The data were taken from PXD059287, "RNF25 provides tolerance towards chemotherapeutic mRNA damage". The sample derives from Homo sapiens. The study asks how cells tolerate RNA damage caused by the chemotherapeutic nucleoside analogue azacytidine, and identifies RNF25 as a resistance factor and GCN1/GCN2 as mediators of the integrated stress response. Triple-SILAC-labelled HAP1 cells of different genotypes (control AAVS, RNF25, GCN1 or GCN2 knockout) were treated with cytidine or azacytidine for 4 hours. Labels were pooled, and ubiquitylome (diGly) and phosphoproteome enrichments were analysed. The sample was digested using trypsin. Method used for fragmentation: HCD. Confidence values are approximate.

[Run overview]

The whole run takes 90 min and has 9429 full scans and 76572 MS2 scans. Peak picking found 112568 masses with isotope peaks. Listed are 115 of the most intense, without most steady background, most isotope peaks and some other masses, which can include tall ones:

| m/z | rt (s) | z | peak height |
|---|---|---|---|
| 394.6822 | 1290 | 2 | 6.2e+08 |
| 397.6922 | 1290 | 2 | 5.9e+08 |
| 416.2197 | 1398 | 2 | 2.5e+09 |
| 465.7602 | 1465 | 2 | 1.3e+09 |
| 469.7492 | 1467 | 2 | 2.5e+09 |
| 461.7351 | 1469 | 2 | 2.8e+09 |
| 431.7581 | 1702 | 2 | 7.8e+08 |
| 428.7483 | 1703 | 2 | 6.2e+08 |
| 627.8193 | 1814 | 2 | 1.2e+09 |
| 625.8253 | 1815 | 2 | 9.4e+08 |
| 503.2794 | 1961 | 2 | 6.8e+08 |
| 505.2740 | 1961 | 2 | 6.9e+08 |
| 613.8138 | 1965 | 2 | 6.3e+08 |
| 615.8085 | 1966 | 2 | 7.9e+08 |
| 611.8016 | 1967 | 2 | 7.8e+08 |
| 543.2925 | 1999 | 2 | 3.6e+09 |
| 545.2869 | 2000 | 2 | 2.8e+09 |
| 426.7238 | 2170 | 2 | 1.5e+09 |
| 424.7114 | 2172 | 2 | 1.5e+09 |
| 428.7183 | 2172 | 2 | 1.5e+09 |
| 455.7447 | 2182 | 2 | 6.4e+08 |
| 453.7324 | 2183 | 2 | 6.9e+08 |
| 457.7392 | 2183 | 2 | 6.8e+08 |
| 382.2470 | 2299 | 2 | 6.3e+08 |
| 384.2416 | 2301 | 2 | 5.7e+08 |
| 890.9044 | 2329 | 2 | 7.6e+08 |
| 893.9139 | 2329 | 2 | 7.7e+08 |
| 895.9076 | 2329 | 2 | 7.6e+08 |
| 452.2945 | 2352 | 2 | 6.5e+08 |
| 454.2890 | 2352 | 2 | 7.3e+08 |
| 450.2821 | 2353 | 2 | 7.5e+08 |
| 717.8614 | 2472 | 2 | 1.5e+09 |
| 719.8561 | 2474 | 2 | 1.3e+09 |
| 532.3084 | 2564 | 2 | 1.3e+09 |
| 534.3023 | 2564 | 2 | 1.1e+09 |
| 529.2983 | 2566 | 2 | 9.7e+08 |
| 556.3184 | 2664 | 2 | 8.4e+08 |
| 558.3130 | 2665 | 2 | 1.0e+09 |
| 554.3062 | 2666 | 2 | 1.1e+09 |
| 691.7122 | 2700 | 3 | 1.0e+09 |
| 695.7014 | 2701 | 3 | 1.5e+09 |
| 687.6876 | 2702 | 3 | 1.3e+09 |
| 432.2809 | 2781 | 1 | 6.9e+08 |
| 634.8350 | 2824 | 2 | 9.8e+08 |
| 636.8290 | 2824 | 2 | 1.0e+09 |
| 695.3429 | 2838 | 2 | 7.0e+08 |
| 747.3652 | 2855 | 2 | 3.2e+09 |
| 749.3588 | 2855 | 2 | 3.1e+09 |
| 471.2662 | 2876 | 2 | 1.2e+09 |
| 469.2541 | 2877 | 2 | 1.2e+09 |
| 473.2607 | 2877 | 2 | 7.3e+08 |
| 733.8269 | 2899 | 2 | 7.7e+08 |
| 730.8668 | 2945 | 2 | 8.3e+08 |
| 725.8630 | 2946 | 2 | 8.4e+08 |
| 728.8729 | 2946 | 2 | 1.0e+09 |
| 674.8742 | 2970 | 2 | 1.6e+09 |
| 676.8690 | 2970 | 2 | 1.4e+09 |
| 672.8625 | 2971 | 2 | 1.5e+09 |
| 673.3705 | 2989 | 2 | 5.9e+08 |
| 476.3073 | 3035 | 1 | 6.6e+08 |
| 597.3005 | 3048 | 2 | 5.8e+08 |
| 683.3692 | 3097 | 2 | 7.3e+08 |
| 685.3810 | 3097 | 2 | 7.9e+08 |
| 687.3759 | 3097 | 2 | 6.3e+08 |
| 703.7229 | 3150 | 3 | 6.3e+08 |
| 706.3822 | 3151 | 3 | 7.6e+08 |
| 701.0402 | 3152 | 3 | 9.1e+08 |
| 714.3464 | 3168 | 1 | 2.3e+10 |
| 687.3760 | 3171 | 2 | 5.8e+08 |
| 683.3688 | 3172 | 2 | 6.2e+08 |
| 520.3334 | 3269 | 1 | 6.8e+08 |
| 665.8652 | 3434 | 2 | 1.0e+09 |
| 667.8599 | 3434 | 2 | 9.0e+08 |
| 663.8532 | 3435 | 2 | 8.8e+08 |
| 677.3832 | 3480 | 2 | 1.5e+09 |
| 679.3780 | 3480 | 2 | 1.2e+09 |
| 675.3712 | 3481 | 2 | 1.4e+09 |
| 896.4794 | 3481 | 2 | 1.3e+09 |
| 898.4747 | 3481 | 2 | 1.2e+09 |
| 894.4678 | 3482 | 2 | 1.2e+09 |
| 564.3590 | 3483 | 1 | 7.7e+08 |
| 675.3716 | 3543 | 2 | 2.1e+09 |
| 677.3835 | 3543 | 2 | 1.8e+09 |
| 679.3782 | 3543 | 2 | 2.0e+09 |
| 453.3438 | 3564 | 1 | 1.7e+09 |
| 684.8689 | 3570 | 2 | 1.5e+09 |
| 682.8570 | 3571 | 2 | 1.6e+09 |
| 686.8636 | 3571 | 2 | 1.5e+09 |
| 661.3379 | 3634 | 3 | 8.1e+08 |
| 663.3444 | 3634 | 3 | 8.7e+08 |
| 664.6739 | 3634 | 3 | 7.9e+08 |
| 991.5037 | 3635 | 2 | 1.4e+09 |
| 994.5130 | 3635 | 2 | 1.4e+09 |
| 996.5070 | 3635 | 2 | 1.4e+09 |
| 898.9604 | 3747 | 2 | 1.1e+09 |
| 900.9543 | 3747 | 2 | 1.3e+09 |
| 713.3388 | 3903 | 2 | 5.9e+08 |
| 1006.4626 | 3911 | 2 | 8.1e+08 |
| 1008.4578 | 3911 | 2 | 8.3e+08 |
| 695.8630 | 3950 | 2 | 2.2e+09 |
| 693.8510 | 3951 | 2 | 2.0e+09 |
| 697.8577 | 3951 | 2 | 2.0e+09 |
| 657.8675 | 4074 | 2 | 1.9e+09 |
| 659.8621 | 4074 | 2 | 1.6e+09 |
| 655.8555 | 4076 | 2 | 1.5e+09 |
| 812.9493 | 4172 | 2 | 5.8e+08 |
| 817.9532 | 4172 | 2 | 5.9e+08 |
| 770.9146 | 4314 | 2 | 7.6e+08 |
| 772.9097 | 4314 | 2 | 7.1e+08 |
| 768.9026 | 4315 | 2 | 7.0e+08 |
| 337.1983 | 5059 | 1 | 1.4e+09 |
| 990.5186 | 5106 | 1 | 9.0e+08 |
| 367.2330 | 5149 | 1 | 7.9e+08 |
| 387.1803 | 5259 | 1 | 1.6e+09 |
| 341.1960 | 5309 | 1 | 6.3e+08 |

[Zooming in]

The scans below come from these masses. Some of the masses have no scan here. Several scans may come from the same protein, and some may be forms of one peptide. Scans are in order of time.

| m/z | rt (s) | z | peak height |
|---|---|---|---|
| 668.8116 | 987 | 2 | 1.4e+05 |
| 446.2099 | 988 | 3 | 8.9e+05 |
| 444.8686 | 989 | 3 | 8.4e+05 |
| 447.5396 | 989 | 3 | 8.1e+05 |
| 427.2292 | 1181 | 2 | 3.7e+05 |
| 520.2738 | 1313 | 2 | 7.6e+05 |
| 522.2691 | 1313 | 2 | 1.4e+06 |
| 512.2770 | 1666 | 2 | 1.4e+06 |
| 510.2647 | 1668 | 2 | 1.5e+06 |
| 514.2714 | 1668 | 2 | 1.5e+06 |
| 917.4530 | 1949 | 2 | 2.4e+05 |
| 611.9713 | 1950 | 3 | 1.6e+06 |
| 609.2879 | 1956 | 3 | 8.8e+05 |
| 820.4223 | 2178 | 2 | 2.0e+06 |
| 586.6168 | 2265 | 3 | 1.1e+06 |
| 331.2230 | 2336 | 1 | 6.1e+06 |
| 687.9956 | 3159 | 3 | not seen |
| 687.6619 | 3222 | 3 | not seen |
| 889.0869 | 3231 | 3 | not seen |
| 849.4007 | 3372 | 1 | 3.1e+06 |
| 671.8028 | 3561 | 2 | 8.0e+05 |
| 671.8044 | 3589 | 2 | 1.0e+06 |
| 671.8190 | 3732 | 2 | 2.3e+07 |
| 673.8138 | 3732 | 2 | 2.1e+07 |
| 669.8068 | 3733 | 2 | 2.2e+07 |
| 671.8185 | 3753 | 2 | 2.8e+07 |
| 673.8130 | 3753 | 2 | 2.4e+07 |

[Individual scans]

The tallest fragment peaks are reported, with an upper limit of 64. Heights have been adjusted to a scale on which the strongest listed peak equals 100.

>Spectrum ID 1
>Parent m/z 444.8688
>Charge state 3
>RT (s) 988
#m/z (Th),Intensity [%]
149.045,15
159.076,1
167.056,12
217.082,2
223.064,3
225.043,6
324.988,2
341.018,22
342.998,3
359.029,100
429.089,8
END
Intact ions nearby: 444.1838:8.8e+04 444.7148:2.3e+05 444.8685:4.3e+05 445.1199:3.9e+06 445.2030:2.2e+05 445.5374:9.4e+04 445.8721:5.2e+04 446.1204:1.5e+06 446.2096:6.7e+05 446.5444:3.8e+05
Peak labels:
159.076 → b2 +TG
Suggested sequence: TGDETELHSSEK
Match confidence: 60%
From: Biorientation of chromosomes in cell division protein 1-like 1 (BOD1L1, Q8NFC6), if the peptide is right

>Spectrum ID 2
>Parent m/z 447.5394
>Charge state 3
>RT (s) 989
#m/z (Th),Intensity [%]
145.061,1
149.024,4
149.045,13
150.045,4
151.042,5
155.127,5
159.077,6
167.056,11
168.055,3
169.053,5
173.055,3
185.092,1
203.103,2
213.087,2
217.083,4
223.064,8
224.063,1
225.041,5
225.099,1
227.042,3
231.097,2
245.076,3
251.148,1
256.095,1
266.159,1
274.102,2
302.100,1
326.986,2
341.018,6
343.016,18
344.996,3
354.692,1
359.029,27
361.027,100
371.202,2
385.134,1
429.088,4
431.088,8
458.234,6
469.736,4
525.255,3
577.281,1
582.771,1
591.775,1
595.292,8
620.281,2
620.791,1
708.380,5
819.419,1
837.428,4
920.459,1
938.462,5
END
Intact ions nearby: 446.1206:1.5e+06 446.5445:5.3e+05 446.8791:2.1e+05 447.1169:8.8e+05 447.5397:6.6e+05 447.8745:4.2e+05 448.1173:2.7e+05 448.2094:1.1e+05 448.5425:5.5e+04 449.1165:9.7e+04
Peak labels:
155.127 → y1 +K[+8.0142]
371.202 → y3 +SE
458.234 → y4 +S
595.292 → y5 +H
708.380 → y6 +L
354.692 → y6^2
837.428 → y7 +E
938.462 → y8 +T
469.736 → y8^2
591.775 → y10^2 +DE
620.281 → y11^2 +G
159.077 → b2 +TG
274.102 → b3 +D
266.159 → y2-H2O
577.281 → y5-H2O
819.419 → y7-H2O
920.459 → y8-H2O
525.255 → y9-H2O^2
582.771 → y10-H2O^2
256.095 → b3-H2O
385.134 → b4-H2O
Suggested sequence: TGDETELHSSEK[+8.0142]
Match confidence: 99%
From: Biorientation of chromosomes in cell division protein 1-like 1 (BOD1L1, Q8NFC6)

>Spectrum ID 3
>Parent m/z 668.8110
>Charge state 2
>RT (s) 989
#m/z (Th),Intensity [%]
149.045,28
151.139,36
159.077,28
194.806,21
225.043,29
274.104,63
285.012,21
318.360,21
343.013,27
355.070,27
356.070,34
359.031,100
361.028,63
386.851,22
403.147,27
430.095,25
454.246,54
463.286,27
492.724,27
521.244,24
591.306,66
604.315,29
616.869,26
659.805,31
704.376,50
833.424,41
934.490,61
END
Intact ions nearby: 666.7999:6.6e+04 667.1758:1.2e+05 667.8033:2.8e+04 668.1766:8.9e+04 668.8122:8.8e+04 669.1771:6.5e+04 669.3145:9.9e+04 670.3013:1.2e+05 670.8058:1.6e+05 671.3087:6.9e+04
Compared with scan 2, this peptide measures about 3.99 Da lighter. Shared peaks include scan 2's b2 and b3. Moved by the same mass: that scan's y1 to 151.139, y4 to 454.246, y5 to 591.306, y7 to 833.424, y8 to 934.490.
Peak labels:
151.139 → y1 +K[+4.0251]
454.246 → y4 +SSE
591.306 → y5 +H
833.424 → y7 +EL
934.490 → y8 +T
159.077 → b2 +TG
274.104 → b3 +D
403.147 → b4 +E
659.805 → precursor-H2O^2
Suggested sequence: TGDETELHSSEK[+4.0251]
Match confidence: 99%
From: Biorientation of chromosomes in cell division protein 1-like 1 (BOD1L1, Q8NFC6)

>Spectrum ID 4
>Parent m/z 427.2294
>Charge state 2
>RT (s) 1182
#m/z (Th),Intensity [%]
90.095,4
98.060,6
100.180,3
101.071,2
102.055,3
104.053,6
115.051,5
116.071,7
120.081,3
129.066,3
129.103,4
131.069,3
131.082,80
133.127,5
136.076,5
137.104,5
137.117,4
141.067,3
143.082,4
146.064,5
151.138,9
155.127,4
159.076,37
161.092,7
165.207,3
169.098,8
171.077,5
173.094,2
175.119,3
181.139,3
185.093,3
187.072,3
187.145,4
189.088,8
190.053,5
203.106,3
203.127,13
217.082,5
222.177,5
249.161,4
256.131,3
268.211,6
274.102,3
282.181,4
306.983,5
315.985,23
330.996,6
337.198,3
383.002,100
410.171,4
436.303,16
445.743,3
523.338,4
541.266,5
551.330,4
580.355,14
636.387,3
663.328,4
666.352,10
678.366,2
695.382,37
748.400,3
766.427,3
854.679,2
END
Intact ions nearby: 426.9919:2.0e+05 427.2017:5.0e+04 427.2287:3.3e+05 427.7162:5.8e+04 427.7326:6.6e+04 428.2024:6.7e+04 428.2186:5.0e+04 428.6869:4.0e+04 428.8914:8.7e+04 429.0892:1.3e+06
Peak labels:
155.127 → y1 +K[+8.0142]
268.211 → y2 +L
436.303 → y4 +PA
523.338 → y5 +S
580.355 → y6 +G
695.382 → y7 +D
766.427 → y8 +A
159.076 → b2 +SA
274.102 → b3 +D
137.117 → y1-H2O
748.400 → y8-H2O
141.067 → b2-H2O
131.082 → a2
256.131 → internal SPA
282.181 → internal PAL
Suggested sequence: SADGSPALK[+8.0142]
Match confidence: 99%
From: Glutathione synthetase (GSS, P48637)

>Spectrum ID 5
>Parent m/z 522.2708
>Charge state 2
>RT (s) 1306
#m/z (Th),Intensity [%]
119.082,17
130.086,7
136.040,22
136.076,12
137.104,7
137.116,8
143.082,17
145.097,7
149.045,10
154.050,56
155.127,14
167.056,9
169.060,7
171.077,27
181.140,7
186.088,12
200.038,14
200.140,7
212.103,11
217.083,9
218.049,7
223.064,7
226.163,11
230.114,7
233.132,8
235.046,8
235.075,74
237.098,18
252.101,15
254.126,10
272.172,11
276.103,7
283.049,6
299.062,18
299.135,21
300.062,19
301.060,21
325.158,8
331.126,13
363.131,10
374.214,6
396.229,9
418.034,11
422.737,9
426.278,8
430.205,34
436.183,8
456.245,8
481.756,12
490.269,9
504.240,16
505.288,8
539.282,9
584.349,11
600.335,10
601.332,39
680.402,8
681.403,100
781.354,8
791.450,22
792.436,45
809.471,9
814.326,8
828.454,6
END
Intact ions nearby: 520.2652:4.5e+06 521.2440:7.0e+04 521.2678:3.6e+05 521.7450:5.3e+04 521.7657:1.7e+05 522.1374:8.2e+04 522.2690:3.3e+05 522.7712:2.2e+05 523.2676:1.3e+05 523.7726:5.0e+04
Peak labels:
155.127 → y1 +K[+8.0142]
226.163 → y2 +A
426.278 → y4 +SL
584.349 → y6 +GT
681.403 → y7 +P
809.471 → y8 +Q
235.075 → b2 +SM[+15.9949]
363.131 → b3 +Q
137.116 → y1-H2O
791.450 → y8-H2O
792.436 → y8-NH3
396.229 → y8-H2O^2
171.077 → b2-CH4SO
299.135 → b3-CH4SO
490.269 → precursor-CH4SO^2
456.245 → internal PGTSL
Suggested sequence: SM[+15.9949]QPGTSLAK[+8.0142]
Match confidence: 99%
From: tRNA methyltransferase 10 homolog C (TRMT10C, Q7L0Y3)

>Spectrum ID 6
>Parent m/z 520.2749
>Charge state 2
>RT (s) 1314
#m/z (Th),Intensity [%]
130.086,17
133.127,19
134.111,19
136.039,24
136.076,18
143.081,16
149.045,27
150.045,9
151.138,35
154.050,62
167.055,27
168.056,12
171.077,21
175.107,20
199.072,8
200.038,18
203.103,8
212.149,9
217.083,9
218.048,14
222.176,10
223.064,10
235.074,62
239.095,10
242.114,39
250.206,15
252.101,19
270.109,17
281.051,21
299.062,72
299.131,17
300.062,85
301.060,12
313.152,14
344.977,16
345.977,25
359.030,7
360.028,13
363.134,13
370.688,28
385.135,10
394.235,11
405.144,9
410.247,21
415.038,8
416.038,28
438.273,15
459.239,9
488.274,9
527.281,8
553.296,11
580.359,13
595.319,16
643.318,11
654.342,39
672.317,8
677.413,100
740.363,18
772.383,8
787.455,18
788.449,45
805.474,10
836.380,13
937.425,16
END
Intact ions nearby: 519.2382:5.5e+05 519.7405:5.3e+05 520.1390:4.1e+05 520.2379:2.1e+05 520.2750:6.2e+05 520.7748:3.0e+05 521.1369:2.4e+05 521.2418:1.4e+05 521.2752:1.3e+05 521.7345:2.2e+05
Relative to scan 5, the neutral mass is about 3.99 Da lighter. Recurring here: scan 5's b2 and b3. Shifted by that mass: that scan's y1 to 151.138, y2 to 222.176, y6 to 580.359, y7 to 677.413, y8 to 805.474.
Peak labels:
151.138 → y1 +K[+4.0251]
222.176 → y2 +A
580.359 → y6
677.413 → y7 +P
805.474 → y8 +Q
235.074 → b2 +SM[+15.9949]
363.134 → b3 +Q
133.127 → y1-H2O
134.111 → y1-NH3
787.455 → y8-H2O
788.449 → y8-NH3
394.235 → y8-H2O^2
171.077 → b2-CH4SO
488.274 → precursor-CH4SO^2
527.281 → internal PGTSLA
Suggested sequence: SM[+15.9949]QPGTSLAK[+4.0251]
Match confidence: 99%
From: tRNA methyltransferase 10 homolog C (TRMT10C, Q7L0Y3)

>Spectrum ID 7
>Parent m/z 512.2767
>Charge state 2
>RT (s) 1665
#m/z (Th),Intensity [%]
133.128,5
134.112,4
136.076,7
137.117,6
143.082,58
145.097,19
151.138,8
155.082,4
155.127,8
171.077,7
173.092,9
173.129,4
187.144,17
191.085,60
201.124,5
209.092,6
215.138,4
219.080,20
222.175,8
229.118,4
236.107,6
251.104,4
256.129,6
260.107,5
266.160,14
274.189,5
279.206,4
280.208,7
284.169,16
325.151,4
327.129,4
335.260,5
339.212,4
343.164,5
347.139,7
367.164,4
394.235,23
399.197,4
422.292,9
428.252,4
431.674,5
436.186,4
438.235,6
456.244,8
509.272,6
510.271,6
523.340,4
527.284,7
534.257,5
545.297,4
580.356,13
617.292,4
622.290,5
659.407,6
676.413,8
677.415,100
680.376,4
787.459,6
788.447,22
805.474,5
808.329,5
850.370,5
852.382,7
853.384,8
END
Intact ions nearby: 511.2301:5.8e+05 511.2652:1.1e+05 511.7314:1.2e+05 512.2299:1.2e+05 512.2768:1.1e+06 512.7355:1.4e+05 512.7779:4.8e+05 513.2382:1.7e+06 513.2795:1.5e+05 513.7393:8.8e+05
Compared with scan 6, the neutral mass is about 16.00 Da lighter. Recurring here: that scan's y1, y2, y6, y7 and y8. Moved by the same mass: that scan's b2 to 219.080, b3 to 347.139.
Peak labels:
151.138 → y1 +K[+4.0251]
222.175 → y2 +A
335.260 → y3 +L
422.292 → y4 +S
523.340 → y5 +T
580.356 → y6 +G
677.415 → y7 +P
339.212 → y7^2
805.474 → y8 +Q
219.080 → b2 +SM
347.139 → b3 +Q
133.128 → y1-H2O
134.112 → y1-NH3
659.407 → y7-H2O
787.459 → y8-H2O
788.447 → y8-NH3
394.235 → y8-H2O^2
191.085 → a2
155.082 → internal PG
173.129 → internal SL-CO
201.124 → internal SL
256.129 → internal PGT
260.107 → internal MQ
343.164 → internal PGTS
456.244 → internal PGTSL
527.284 → internal PGTSLA
Suggested sequence: SMQPGTSLAK[+4.0251]
Match confidence: 99%
From: tRNA methyltransferase 10 homolog C (TRMT10C, Q7L0Y3)

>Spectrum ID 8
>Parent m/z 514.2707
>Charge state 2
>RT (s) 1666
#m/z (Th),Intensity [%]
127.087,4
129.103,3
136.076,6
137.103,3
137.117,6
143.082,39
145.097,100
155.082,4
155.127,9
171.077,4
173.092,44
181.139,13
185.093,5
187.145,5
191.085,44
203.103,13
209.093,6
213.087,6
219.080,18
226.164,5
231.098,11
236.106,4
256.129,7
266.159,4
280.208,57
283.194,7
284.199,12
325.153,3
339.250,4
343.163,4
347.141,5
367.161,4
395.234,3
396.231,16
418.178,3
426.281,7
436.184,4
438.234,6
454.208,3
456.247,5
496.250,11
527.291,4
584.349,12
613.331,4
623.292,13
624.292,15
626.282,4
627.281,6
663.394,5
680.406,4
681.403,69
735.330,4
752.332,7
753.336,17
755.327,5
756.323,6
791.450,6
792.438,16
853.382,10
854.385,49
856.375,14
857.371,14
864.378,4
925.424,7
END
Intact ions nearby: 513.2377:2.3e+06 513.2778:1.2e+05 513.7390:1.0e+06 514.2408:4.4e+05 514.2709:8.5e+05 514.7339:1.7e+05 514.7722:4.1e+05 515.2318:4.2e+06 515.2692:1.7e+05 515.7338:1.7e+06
Compared with scan 5, this peptide measures about 16.00 Da lighter. Recurring here: that scan's y1, y2, y4, y6 and y7. Moved by the same mass: that scan's b2 to 219.080.
Peak labels:
155.127 → y1 +K[+8.0142]
226.164 → y2 +A
339.250 → y3 +L
426.281 → y4 +S
584.349 → y6 +GT
681.403 → y7 +P
219.080 → b2 +SM
347.141 → b3 +Q
137.117 → y1-H2O
663.394 → y7-H2O
791.450 → y8-H2O
792.438 → y8-NH3
396.231 → y8-H2O^2
191.085 → a2
256.129 → internal PGT
343.163 → internal PGTS
456.247 → internal PGTSL
Suggested sequence: SMQPGTSLAK[+8.0142]
Match confidence: 99%
From: tRNA methyltransferase 10 homolog C (TRMT10C, Q7L0Y3)

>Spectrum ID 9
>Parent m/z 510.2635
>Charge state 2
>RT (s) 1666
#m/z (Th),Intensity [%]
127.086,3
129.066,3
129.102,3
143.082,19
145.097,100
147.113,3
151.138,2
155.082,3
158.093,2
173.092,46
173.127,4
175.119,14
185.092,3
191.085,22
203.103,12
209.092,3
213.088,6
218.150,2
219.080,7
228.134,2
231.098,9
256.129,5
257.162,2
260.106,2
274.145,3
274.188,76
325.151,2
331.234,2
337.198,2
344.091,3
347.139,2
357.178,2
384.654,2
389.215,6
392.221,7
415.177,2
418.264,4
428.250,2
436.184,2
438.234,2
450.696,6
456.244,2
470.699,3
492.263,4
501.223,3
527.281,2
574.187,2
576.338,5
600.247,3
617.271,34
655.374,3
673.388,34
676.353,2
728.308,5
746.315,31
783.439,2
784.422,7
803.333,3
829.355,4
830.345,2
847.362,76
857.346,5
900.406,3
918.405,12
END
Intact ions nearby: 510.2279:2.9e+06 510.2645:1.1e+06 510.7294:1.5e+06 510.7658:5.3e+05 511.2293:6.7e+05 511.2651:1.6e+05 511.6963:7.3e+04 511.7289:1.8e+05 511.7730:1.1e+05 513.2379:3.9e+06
Compared with scan 7, the neutral mass is about 4.03 Da lighter. The peaks in common include that scan's b2 and b3. Moved by the same mass: that scan's y1 to 147.113, y2 to 218.150, y3 to 331.234, y4 to 418.264, y6 to 576.338.
Peak labels:
147.113 → y1 +K
218.150 → y2 +A
331.234 → y3 +L
418.264 → y4 +S
576.338 → y6 +GT
673.388 → y7 +P
337.198 → y7^2
219.080 → b2 +SM
347.139 → b3 +Q
129.102 → y1-H2O
655.374 → y7-H2O
783.439 → y8-H2O
784.422 → y8-NH3
392.221 → y8-H2O^2
191.085 → a2
Suggested sequence: SMQPGTSLAK
Match confidence: 99%
From: tRNA methyltransferase 10 homolog C (TRMT10C, Q7L0Y3)

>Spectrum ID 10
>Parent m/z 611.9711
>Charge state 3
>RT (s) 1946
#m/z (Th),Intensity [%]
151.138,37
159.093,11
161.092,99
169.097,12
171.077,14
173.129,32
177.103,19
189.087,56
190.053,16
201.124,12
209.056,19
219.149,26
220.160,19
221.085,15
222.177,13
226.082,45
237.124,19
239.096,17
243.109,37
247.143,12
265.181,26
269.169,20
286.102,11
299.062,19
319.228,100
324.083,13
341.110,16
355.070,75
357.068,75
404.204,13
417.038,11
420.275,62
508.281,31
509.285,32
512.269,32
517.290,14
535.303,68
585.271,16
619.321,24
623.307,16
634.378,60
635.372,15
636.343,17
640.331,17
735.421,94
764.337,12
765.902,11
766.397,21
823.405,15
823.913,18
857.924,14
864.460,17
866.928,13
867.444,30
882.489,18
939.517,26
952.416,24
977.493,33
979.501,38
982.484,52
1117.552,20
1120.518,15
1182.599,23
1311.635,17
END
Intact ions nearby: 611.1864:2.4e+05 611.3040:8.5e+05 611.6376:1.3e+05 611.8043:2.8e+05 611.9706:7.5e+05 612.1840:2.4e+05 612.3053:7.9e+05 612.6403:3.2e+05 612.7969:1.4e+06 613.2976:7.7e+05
Peak labels:
151.138 → y1 +K[+4.0251]
222.177 → y2 +A
319.228 → y3 +P
420.275 → y4 +T
535.303 → y5 +D
634.378 → y6 +V
735.421 → y7 +T
882.489 → y8 +F
939.517 → y9 +G
1182.599 → y12 +GGE
1311.635 → y13 +E
765.902 → y15^2 +SK[+4.0251]
823.405 → y16^2 +D
866.928 → y17^2 +S
189.087 → b2 +TS
952.416 → b10
517.290 → y5-H2O
857.924 → y17-H2O^2
171.077 → b2-H2O
286.102 → b3-H2O
161.092 → a2
169.097 → internal PA
173.129 → internal TV-CO
201.124 → internal TV
220.160 → internal SK[+4.0251]
823.913 → y16^2 M+1
Suggested sequence: TSDSK[+4.0251]EGGEGFTVDTPAK[+4.0251]
Match confidence: 99%
From: Biorientation of chromosomes in cell division protein 1-like 1 (BOD1L1, Q8NFC6)

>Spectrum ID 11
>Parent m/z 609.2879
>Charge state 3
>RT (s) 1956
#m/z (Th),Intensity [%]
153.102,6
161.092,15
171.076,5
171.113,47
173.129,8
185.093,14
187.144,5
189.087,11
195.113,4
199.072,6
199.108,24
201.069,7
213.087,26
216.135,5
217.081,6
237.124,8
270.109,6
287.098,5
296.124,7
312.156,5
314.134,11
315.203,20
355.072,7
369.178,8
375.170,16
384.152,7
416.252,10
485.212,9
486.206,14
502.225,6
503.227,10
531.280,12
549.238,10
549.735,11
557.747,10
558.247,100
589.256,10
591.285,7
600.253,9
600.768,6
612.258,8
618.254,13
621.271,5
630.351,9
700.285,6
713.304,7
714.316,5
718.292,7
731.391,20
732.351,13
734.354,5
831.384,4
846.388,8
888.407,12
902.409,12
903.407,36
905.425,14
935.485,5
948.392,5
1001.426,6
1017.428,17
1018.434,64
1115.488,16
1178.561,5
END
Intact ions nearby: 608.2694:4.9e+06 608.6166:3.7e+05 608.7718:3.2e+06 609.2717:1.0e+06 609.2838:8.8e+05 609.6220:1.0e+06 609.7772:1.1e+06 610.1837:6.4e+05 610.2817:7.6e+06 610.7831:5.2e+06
Peak labels:
315.203 → y3 +PAK
416.252 → y4 +T
531.280 → y5 +D
630.351 → y6 +V
731.391 → y7 +T
935.485 → y9 +GF
1178.561 → y12 +GGE
189.087 → b2 +TS
948.392 → b10
171.076 → b2-H2O
161.092 → a2
Suggested sequence: TSDSKEGGEGFTVDTPAK
Match confidence: 90%
From: Biorientation of chromosomes in cell division protein 1-like 1 (BOD1L1, Q8NFC6)

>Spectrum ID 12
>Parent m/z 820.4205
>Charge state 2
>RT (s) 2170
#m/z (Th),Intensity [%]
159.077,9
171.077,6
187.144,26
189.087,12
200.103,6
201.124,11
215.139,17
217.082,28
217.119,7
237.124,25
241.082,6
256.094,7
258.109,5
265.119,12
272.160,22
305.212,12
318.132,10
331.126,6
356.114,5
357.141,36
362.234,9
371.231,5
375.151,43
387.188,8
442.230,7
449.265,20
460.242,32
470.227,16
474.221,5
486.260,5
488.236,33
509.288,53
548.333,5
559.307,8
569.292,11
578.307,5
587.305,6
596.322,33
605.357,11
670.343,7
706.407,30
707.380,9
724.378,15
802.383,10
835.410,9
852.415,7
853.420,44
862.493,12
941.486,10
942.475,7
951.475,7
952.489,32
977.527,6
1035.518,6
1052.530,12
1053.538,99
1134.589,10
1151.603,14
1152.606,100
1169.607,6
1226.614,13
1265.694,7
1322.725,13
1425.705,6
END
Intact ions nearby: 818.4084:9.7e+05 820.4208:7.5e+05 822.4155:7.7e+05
Peak labels:
509.288 → y5
596.322 → y6 +S
724.378 → y7 +Q
853.420 → y8 +E
952.489 → y9 +V
1053.538 → y10 +T
1152.606 → y11 +V
1265.694 → y12 +I
1322.725 → y13 +G
217.082 → b2 +TD
318.132 → b3 +T
375.151 → b4 +G
488.236 → b5 +I
587.305 → b6 +V
578.307 → y6-H2O
835.410 → y8-H2O
1035.518 → y10-H2O
1134.589 → y11-H2O
357.141 → b4-H2O
470.227 → b5-H2O
569.292 → b6-H2O
670.343 → b7-H2O
189.087 → a2
460.242 → a5
559.307 → a6
159.077 → internal TG
201.124 → internal VT
258.109 → internal EQ
272.160 → internal TGI
371.231 → internal TGIV
387.188 → internal DTGI
Suggested sequence: TDTGIVTVEQSPSSSK[+4.0251]
Match confidence: 99%
From: Biorientation of chromosomes in cell division protein 1-like 1 (BOD1L1, Q8NFC6)

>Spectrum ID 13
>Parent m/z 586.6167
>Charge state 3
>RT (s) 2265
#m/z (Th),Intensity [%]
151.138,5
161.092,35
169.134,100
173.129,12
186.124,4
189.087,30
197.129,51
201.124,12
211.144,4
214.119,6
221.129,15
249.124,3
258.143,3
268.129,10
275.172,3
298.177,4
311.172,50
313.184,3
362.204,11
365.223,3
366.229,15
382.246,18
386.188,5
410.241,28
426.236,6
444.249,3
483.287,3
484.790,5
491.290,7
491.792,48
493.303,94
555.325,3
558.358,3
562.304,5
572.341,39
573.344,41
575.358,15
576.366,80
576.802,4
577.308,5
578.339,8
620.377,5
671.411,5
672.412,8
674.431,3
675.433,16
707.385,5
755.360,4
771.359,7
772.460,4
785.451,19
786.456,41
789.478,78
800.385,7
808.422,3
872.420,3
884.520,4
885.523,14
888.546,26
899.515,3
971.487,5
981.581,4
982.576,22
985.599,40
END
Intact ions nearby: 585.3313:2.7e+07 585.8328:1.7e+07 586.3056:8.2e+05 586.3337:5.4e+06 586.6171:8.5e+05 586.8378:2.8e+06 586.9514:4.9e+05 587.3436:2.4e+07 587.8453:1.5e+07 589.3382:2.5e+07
Peak labels: no assignments
Suggested sequence: no reliable match

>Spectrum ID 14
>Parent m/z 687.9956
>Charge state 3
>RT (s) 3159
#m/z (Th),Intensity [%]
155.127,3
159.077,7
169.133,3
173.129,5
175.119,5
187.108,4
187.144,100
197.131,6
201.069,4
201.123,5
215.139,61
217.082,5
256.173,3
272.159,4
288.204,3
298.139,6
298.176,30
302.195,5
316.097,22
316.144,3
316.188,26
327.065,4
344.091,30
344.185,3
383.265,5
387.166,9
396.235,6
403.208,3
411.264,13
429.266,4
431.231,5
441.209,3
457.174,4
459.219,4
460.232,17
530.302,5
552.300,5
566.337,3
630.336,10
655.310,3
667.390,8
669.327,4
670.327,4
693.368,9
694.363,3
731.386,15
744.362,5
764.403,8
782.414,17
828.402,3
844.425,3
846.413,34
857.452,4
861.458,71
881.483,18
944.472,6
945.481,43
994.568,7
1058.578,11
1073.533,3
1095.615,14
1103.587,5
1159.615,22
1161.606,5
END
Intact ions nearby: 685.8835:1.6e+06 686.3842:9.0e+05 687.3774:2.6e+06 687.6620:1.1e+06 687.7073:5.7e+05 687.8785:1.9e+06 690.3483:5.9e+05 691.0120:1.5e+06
Peak labels:
175.119 → y1 +R
288.204 → y2 +L
530.302 → y4 +QN
693.368 → y5 +Y
764.403 → y6 +A
861.458 → y7 +P
431.231 → y7^2
1103.587 → y8 +K[+114.0429]
552.300 → y8^2
344.091 → b2 +DC[+125.0477]
457.174 → b3 +L
844.425 → y7-NH3
316.097 → a2
441.209 → internal DTK[+114.0429]-H2O
459.219 → internal DTK[+114.0429]
Suggested sequence: DC[+125.0477]LADVDTK[+114.0429]PAYQNLR via the M+1 peak
Match confidence: 90%
From: Biorientation of chromosomes in cell division protein 1-like 1 (BOD1L1, Q8NFC6) (or a close relative)

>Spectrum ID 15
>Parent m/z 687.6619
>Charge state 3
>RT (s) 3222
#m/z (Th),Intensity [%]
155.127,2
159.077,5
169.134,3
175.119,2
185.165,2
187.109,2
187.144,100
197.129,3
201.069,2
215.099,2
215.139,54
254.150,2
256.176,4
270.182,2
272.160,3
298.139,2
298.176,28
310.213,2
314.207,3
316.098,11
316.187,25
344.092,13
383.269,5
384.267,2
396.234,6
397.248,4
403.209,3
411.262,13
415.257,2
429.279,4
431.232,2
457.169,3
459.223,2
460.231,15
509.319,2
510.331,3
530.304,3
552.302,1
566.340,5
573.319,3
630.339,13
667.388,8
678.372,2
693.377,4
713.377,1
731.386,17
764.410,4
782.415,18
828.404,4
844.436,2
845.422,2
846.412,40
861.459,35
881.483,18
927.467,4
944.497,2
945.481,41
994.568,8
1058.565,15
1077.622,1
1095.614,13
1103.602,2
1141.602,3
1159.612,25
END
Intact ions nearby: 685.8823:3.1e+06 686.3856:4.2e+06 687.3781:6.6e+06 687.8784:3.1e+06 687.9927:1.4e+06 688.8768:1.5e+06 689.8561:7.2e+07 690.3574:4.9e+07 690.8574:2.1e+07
Peak labels:
175.119 → y1 +R
530.304 → y4 +QNL
693.377 → y5 +Y
764.410 → y6 +A
861.459 → y7 +P
431.232 → y7^2
1103.602 → y8 +K[+114.0429]
552.302 → y8^2
344.092 → b2 +DC[+125.0477]
457.169 → b3 +L
844.436 → y7-NH3
316.098 → a2
Suggested sequence: DC[+125.0477]LADVDTK[+114.0429]PAYQNLR
Match confidence: 90%
From: Biorientation of chromosomes in cell division protein 1-like 1 (BOD1L1, Q8NFC6) (or a close relative)

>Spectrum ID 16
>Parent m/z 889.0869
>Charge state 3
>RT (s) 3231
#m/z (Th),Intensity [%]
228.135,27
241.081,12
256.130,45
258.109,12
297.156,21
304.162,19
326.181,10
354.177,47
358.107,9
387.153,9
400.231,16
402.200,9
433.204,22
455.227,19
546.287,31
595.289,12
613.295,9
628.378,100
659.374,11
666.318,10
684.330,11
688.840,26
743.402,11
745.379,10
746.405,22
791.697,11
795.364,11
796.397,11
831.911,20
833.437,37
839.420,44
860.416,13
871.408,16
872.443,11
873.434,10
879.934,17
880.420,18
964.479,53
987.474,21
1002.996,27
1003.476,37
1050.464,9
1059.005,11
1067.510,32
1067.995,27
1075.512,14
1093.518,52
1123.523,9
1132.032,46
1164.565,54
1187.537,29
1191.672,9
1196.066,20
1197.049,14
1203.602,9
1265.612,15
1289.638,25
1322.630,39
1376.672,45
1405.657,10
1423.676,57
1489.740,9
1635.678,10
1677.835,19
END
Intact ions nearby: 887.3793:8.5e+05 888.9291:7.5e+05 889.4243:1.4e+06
Peak labels:
628.378 → y6
743.402 → y7 +D
872.443 → y8 +E
987.474 → y9 +D
1289.638 → y12 +SSK
1376.672 → y13 +S
688.840 → y13^2
1489.740 → y14 +I
745.379 → y14^2
1677.835 → y16 +ST
839.420 → y16^2
1002.996 → y18^2 +C[+125.0477]V
1067.510 → y19^2 +E
1132.032 → y20^2 +E
1196.066 → y21^2 +Q
402.200 → b4
400.231 → y4-H2O
879.934 → y17-H2O^2
1059.005 → y19-NH3^2
1123.523 → y20-NH3^2
1187.537 → y21-NH3^2
256.130 → b3-H2O
228.135 → internal VQ
258.109 → internal QE
358.107 → internal EC[+125.0477]
387.153 → internal QEE
Suggested sequence: SSVQEEC[+125.0477]VSTISSSKDEDPLAATR via the M+1 peak
Match confidence: 90%
From: tRNA methyltransferase 10 homolog C (TRMT10C, Q7L0Y3)

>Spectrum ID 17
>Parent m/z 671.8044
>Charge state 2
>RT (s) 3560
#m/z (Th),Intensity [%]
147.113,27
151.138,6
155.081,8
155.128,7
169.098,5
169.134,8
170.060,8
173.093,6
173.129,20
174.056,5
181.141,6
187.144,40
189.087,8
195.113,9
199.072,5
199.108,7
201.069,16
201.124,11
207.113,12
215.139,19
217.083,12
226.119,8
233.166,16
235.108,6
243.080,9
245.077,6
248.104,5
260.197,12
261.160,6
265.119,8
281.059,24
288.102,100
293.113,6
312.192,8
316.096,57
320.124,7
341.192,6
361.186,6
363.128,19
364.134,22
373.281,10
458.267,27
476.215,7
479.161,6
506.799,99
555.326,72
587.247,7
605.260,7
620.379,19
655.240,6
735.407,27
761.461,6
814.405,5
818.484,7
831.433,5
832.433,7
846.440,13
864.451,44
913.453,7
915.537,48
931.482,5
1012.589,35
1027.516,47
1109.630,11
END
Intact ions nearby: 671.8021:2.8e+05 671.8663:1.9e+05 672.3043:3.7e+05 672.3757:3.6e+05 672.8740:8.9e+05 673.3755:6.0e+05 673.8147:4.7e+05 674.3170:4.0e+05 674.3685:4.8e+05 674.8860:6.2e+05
Peak labels:
147.113 → y1 +K
260.197 → y2 +I
373.281 → y3 +L
620.379 → y5 +GW[+3.9949]
735.407 → y6 +D
864.451 → y7 +E
1027.516 → y8 +Y
316.096 → b2 +SC[+125.0477]
479.161 → b3 +Y
846.440 → y7-H2O
288.102 → a2
361.186 → internal GW[+3.9949]L
363.128 → internal DGW[+3.9949]
476.215 → internal DGW[+3.9949]L
Suggested sequence: SC[+125.0477]YEDGW[+3.9949]LIK
Match confidence: 40%
From: Glycine cleavage system H protein, mitochondrial (GCSH, P23434), if the peptide is right

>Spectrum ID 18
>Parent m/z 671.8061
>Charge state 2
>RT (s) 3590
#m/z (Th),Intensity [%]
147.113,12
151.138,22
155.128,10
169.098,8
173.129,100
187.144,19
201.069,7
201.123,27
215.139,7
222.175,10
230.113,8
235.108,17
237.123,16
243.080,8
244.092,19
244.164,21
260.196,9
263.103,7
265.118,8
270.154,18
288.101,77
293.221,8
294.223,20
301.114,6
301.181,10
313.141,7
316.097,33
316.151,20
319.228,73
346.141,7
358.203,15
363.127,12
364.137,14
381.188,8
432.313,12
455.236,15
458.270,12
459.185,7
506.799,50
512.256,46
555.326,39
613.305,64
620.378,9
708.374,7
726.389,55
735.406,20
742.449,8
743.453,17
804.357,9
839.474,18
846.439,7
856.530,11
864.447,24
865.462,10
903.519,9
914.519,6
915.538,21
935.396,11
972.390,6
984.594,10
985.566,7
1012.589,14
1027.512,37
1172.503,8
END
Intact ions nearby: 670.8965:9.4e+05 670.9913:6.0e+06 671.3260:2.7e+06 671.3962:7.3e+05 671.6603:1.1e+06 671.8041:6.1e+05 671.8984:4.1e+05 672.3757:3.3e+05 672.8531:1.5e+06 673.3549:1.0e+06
Peak labels:
147.113 → y1 +K
260.196 → y2 +I
620.378 → y5 +GW[+3.9949]L
735.406 → y6 +D
864.447 → y7 +E
1027.512 → y8 +Y
316.097 → b2 +SC[+125.0477]
846.439 → y7-H2O
288.101 → a2
Suggested sequence: SC[+125.0477]YEDGW[+3.9949]LIK
Match confidence: 40%
From: Glycine cleavage system H protein, mitochondrial (GCSH, P23434), if the peptide is right

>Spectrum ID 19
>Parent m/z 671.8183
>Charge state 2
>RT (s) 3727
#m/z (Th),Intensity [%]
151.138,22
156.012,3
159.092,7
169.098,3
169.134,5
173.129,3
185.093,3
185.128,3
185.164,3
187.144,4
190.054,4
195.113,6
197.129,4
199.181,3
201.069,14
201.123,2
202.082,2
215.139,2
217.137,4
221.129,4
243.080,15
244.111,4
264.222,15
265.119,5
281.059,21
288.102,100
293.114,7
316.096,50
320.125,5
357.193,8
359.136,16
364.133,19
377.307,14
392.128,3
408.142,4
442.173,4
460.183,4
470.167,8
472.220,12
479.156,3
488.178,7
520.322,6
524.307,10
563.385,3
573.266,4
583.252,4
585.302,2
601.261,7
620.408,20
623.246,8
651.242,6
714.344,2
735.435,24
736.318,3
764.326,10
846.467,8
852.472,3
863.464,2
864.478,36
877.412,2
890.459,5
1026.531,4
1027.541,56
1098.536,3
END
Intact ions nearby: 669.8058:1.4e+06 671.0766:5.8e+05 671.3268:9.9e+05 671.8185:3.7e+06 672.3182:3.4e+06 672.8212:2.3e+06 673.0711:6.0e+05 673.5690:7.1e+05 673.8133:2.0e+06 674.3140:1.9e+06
Peak labels:
151.138 → y1 +K[+4.0251]
264.222 → y2 +I
377.307 → y3 +L
563.385 → y4 +W
620.408 → y5 +G
735.435 → y6 +D
864.478 → y7 +E
1027.541 → y8 +Y
316.096 → b2 +SC[+125.0477]
479.156 → b3 +Y
846.467 → y7-H2O
288.102 → a2
244.111 → internal GW
265.119 → internal YE-CO
293.114 → internal YE
357.193 → internal GWL
359.136 → internal DGW
364.133 → internal C[+125.0477]Y-CO
392.128 → internal C[+125.0477]Y
408.142 → internal YED
472.220 → internal DGWL
488.178 → internal EDGW
159.092 → Imm-W
Suggested sequence: SC[+125.0477]YEDGWLIK[+4.0251]
Match confidence: 90%
From: Glycine cleavage system H protein, mitochondrial (GCSH, P23434)

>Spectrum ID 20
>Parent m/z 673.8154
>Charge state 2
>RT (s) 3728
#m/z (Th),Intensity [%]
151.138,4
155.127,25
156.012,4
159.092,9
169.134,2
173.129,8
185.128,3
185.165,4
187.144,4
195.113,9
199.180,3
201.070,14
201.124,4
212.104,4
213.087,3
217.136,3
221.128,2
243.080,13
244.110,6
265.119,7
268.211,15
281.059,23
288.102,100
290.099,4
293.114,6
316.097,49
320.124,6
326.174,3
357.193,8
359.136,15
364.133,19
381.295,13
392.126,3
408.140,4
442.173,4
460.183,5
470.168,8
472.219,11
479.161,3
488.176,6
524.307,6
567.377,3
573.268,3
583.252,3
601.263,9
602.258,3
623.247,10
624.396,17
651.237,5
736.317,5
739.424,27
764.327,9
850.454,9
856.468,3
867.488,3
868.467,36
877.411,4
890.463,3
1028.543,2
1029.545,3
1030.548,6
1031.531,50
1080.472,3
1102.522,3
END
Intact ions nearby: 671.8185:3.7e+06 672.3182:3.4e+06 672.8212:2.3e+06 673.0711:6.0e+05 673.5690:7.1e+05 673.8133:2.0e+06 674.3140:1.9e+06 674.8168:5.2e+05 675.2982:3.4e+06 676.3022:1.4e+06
Relative to scan 19, this peptide measures about 3.99 Da heavier. The peaks in common include that scan's b2 and b3. Shifted by that mass: scan 19's y1 to 155.127, y2 to 268.211, y3 to 381.295, y4 to 567.377, y5 to 624.396.
Peak labels:
155.127 → y1 +K[+8.0142]
268.211 → y2 +I
381.295 → y3 +L
567.377 → y4 +W
624.396 → y5 +G
739.424 → y6 +D
868.467 → y7 +E
1031.531 → y8 +Y
316.097 → b2 +SC[+125.0477]
479.161 → b3 +Y
850.454 → y7-H2O
288.102 → a2
244.110 → internal GW
265.119 → internal YE-CO
293.114 → internal YE
357.193 → internal GWL
359.136 → internal DGW
364.133 → internal C[+125.0477]Y-CO
392.126 → internal C[+125.0477]Y
408.140 → internal YED
472.219 → internal DGWL
488.176 → internal EDGW
159.092 → Imm-W
Suggested sequence: SC[+125.0477]YEDGWLIK[+8.0142]
Match confidence: 90%
From: Glycine cleavage system H protein, mitochondrial (GCSH, P23434)

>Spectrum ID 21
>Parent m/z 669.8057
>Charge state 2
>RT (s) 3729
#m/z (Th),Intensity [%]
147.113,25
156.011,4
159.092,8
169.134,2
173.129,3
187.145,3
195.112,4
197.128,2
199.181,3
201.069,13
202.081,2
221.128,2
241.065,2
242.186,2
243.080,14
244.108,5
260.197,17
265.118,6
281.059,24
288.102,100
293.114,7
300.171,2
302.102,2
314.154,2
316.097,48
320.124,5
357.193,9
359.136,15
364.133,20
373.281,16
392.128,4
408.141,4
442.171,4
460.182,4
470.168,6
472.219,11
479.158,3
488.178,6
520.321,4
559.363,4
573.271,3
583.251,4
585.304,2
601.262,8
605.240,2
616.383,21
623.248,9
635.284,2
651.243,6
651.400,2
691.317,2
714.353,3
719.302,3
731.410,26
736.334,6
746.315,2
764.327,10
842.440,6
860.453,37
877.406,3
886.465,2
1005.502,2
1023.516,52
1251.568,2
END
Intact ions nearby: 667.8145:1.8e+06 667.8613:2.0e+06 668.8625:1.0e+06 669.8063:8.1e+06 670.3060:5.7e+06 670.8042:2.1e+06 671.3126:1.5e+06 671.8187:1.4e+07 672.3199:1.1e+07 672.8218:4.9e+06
Compared with scan 19, the neutral mass is about 4.03 Da lighter. The peaks in common include scan 19's b2 and b3. Moved by the same mass: that scan's y1 to 147.113, y2 to 260.197, y3 to 373.281, y4 to 559.363, y5 to 616.383.
Peak labels:
147.113 → y1 +K
260.197 → y2 +I
373.281 → y3 +L
559.363 → y4 +W
616.383 → y5 +G
731.410 → y6 +D
860.453 → y7 +E
1023.516 → y8 +Y
1251.568 → y9 +C[+125.0477]
316.097 → b2 +SC[+125.0477]
479.158 → b3 +Y
242.186 → y2-H2O
842.440 → y7-H2O
1005.502 → y8-H2O
288.102 → a2
244.108 → internal GW
265.118 → internal YE-CO
293.114 → internal YE
300.171 → internal WL
357.193 → internal GWL
359.136 → internal DGW
364.133 → internal C[+125.0477]Y-CO
392.128 → internal C[+125.0477]Y
408.141 → internal YED
472.219 → internal DGWL
488.178 → internal EDGW
159.092 → Imm-W
Suggested sequence: SC[+125.0477]YEDGWLIK
Match confidence: 90%
From: Glycine cleavage system H protein, mitochondrial (GCSH, P23434)

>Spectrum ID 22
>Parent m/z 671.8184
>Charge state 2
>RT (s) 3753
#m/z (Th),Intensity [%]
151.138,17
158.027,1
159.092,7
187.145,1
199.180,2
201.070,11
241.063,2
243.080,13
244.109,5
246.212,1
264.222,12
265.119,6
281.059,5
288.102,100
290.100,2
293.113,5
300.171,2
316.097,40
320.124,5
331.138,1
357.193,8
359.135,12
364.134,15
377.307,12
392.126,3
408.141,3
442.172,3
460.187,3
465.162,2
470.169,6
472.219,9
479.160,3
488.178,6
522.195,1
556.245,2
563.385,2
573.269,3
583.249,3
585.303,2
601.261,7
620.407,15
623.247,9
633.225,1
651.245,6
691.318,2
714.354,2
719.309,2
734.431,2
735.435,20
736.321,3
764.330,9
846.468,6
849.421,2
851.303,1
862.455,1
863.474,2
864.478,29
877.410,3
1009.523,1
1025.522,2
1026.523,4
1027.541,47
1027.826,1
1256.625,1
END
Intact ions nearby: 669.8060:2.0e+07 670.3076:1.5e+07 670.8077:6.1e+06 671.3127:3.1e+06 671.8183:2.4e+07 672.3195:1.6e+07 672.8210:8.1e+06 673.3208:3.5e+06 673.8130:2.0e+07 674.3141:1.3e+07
Same precursor as scan 19 and at about the same time. The peaks in common include that scan's y1, y2, y3, y4, y5, y6, y7 and y8.
Peak labels:
151.138 → y1 +K[+4.0251]
264.222 → y2 +I
377.307 → y3 +L
563.385 → y4 +W
620.407 → y5 +G
735.435 → y6 +D
864.478 → y7 +E
1027.541 → y8 +Y
316.097 → b2 +SC[+125.0477]
479.160 → b3 +Y
246.212 → y2-H2O
846.468 → y7-H2O
1009.523 → y8-H2O
288.102 → a2
244.109 → internal GW
265.119 → internal YE-CO
293.113 → internal YE
300.171 → internal WL
357.193 → internal GWL
359.135 → internal DGW
364.134 → internal C[+125.0477]Y-CO
392.126 → internal C[+125.0477]Y
408.141 → internal YED
465.162 → internal YEDG
472.219 → internal DGWL
488.178 → internal EDGW
159.092 → Imm-W
Suggested sequence: SC[+125.0477]YEDGWLIK[+4.0251]
Match confidence: 90%
From: Glycine cleavage system H protein, mitochondrial (GCSH, P23434)

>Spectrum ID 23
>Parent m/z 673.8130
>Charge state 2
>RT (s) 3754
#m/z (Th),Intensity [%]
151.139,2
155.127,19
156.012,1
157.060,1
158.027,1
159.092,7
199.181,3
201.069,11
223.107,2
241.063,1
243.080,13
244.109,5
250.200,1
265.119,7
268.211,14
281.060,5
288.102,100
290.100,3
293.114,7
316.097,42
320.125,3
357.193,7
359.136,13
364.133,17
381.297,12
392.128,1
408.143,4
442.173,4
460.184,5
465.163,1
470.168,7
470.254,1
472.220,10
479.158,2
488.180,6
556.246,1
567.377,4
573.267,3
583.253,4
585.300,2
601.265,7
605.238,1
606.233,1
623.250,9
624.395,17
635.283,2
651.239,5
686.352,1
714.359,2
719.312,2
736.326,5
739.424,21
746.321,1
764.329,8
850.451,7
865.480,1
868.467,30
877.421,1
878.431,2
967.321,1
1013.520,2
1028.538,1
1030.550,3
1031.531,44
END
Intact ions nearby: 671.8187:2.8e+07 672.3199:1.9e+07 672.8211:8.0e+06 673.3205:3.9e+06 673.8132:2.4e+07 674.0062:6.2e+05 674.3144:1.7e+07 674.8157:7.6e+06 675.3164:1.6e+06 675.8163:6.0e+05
Same precursor as scan 20 and at about the same time. Shared peaks include scan 20's y1, y2, y3, y4, y5, y6, y7 and y8.
Peak labels:
155.127 → y1 +K[+8.0142]
268.211 → y2 +I
381.297 → y3 +L
567.377 → y4 +W
624.395 → y5 +G
739.424 → y6 +D
868.467 → y7 +E
1031.531 → y8 +Y
316.097 → b2 +SC[+125.0477]
479.158 → b3 +Y
250.200 → y2-H2O
850.451 → y7-H2O
1013.520 → y8-H2O
288.102 → a2
244.109 → internal GW
265.119 → internal YE-CO
293.114 → internal YE
357.193 → internal GWL
359.136 → internal DGW
364.133 → internal C[+125.0477]Y-CO
392.128 → internal C[+125.0477]Y
408.143 → internal YED
465.163 → internal YEDG
472.220 → internal DGWL
488.180 → internal EDGW
159.092 → Imm-W
Suggested sequence: SC[+125.0477]YEDGWLIK[+8.0142]
Match confidence: 90%
From: Glycine cleavage system H protein, mitochondrial (GCSH, P23434)

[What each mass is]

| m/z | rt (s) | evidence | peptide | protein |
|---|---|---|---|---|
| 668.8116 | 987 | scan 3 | TGDETELHSSEK[+4.0251] | BOD1L1 |
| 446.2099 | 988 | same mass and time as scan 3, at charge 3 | TGDETELHSSEK[+4.0251] | BOD1L1 |
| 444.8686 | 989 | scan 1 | TGDETELHSSEK (uncertain) | BOD1L1, if the peptide is right |
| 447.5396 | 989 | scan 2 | TGDETELHSSEK[+8.0142] | BOD1L1 |
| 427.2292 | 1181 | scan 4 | SADGSPALK[+8.0142] | GSS |
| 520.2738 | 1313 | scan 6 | SM[+15.9949]QPGTSLAK[+4.0251] | TRMT10C |
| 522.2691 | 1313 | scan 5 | SM[+15.9949]QPGTSLAK[+8.0142] | TRMT10C |
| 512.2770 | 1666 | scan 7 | SMQPGTSLAK[+4.0251] | TRMT10C |
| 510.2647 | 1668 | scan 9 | SMQPGTSLAK | TRMT10C |
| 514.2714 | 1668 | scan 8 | SMQPGTSLAK[+8.0142] | TRMT10C |
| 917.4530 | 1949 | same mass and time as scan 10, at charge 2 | TSDSK[+4.0251]EGGEGFTVDTPAK[+4.0251] | BOD1L1 |
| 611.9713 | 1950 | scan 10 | TSDSK[+4.0251]EGGEGFTVDTPAK[+4.0251] | BOD1L1 |
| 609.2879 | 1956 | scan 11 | TSDSKEGGEGFTVDTPAK | BOD1L1 |
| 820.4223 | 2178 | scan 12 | TDTGIVTVEQSPSSSK[+4.0251] | BOD1L1 |
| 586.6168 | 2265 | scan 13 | unknown | - |
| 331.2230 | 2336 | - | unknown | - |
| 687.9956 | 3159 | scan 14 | DC[+125.0477]LADVDTK[+114.0429]PAYQNLR via the M+1 peak | BOD1L1 (or a close relative) |
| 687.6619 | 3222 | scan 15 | DC[+125.0477]LADVDTK[+114.0429]PAYQNLR | BOD1L1 (or a close relative) |
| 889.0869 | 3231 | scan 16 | SSVQEEC[+125.0477]VSTISSSKDEDPLAATR via the M+1 peak | TRMT10C |
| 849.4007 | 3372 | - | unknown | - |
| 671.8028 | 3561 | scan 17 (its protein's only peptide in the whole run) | SC[+125.0477]YEDGW[+3.9949]LIK (only a guess) | GCSH, if the peptide is right (rests on one peptide) |
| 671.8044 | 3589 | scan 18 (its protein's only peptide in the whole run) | SC[+125.0477]YEDGW[+3.9949]LIK (only a guess) | GCSH, if the peptide is right (rests on one peptide) |
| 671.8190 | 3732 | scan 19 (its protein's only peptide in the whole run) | SC[+125.0477]YEDGWLIK[+4.0251] | GCSH (rests on one peptide) |
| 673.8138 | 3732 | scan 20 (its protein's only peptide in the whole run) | SC[+125.0477]YEDGWLIK[+8.0142] | GCSH (rests on one peptide) |
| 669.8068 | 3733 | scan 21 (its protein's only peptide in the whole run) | SC[+125.0477]YEDGWLIK | GCSH (rests on one peptide) |
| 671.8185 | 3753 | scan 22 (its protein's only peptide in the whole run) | SC[+125.0477]YEDGWLIK[+4.0251] | GCSH (rests on one peptide) |
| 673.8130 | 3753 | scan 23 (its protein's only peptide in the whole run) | SC[+125.0477]YEDGWLIK[+8.0142] | GCSH (rests on one peptide) |

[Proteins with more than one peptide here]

- Scans 2, 3, 10, 11, 12, 14 and 15: 4 peptides of Biorientation of chromosomes in cell division protein 1-like 1 (BOD1L1, Q8NFC6). These scans cover residues 73-88, 753-764, 1340-1357 and 2895-2910 of its 3051 residues. 1 of the peptides could also come from a close relative. Scan 1 may belong here too.
- Scans 5, 6, 7, 8, 9 and 16: 2 peptides of tRNA methyltransferase 10 homolog C (TRMT10C, Q7L0Y3). These scans cover residues 72-95 and 316-325 of its 403 residues.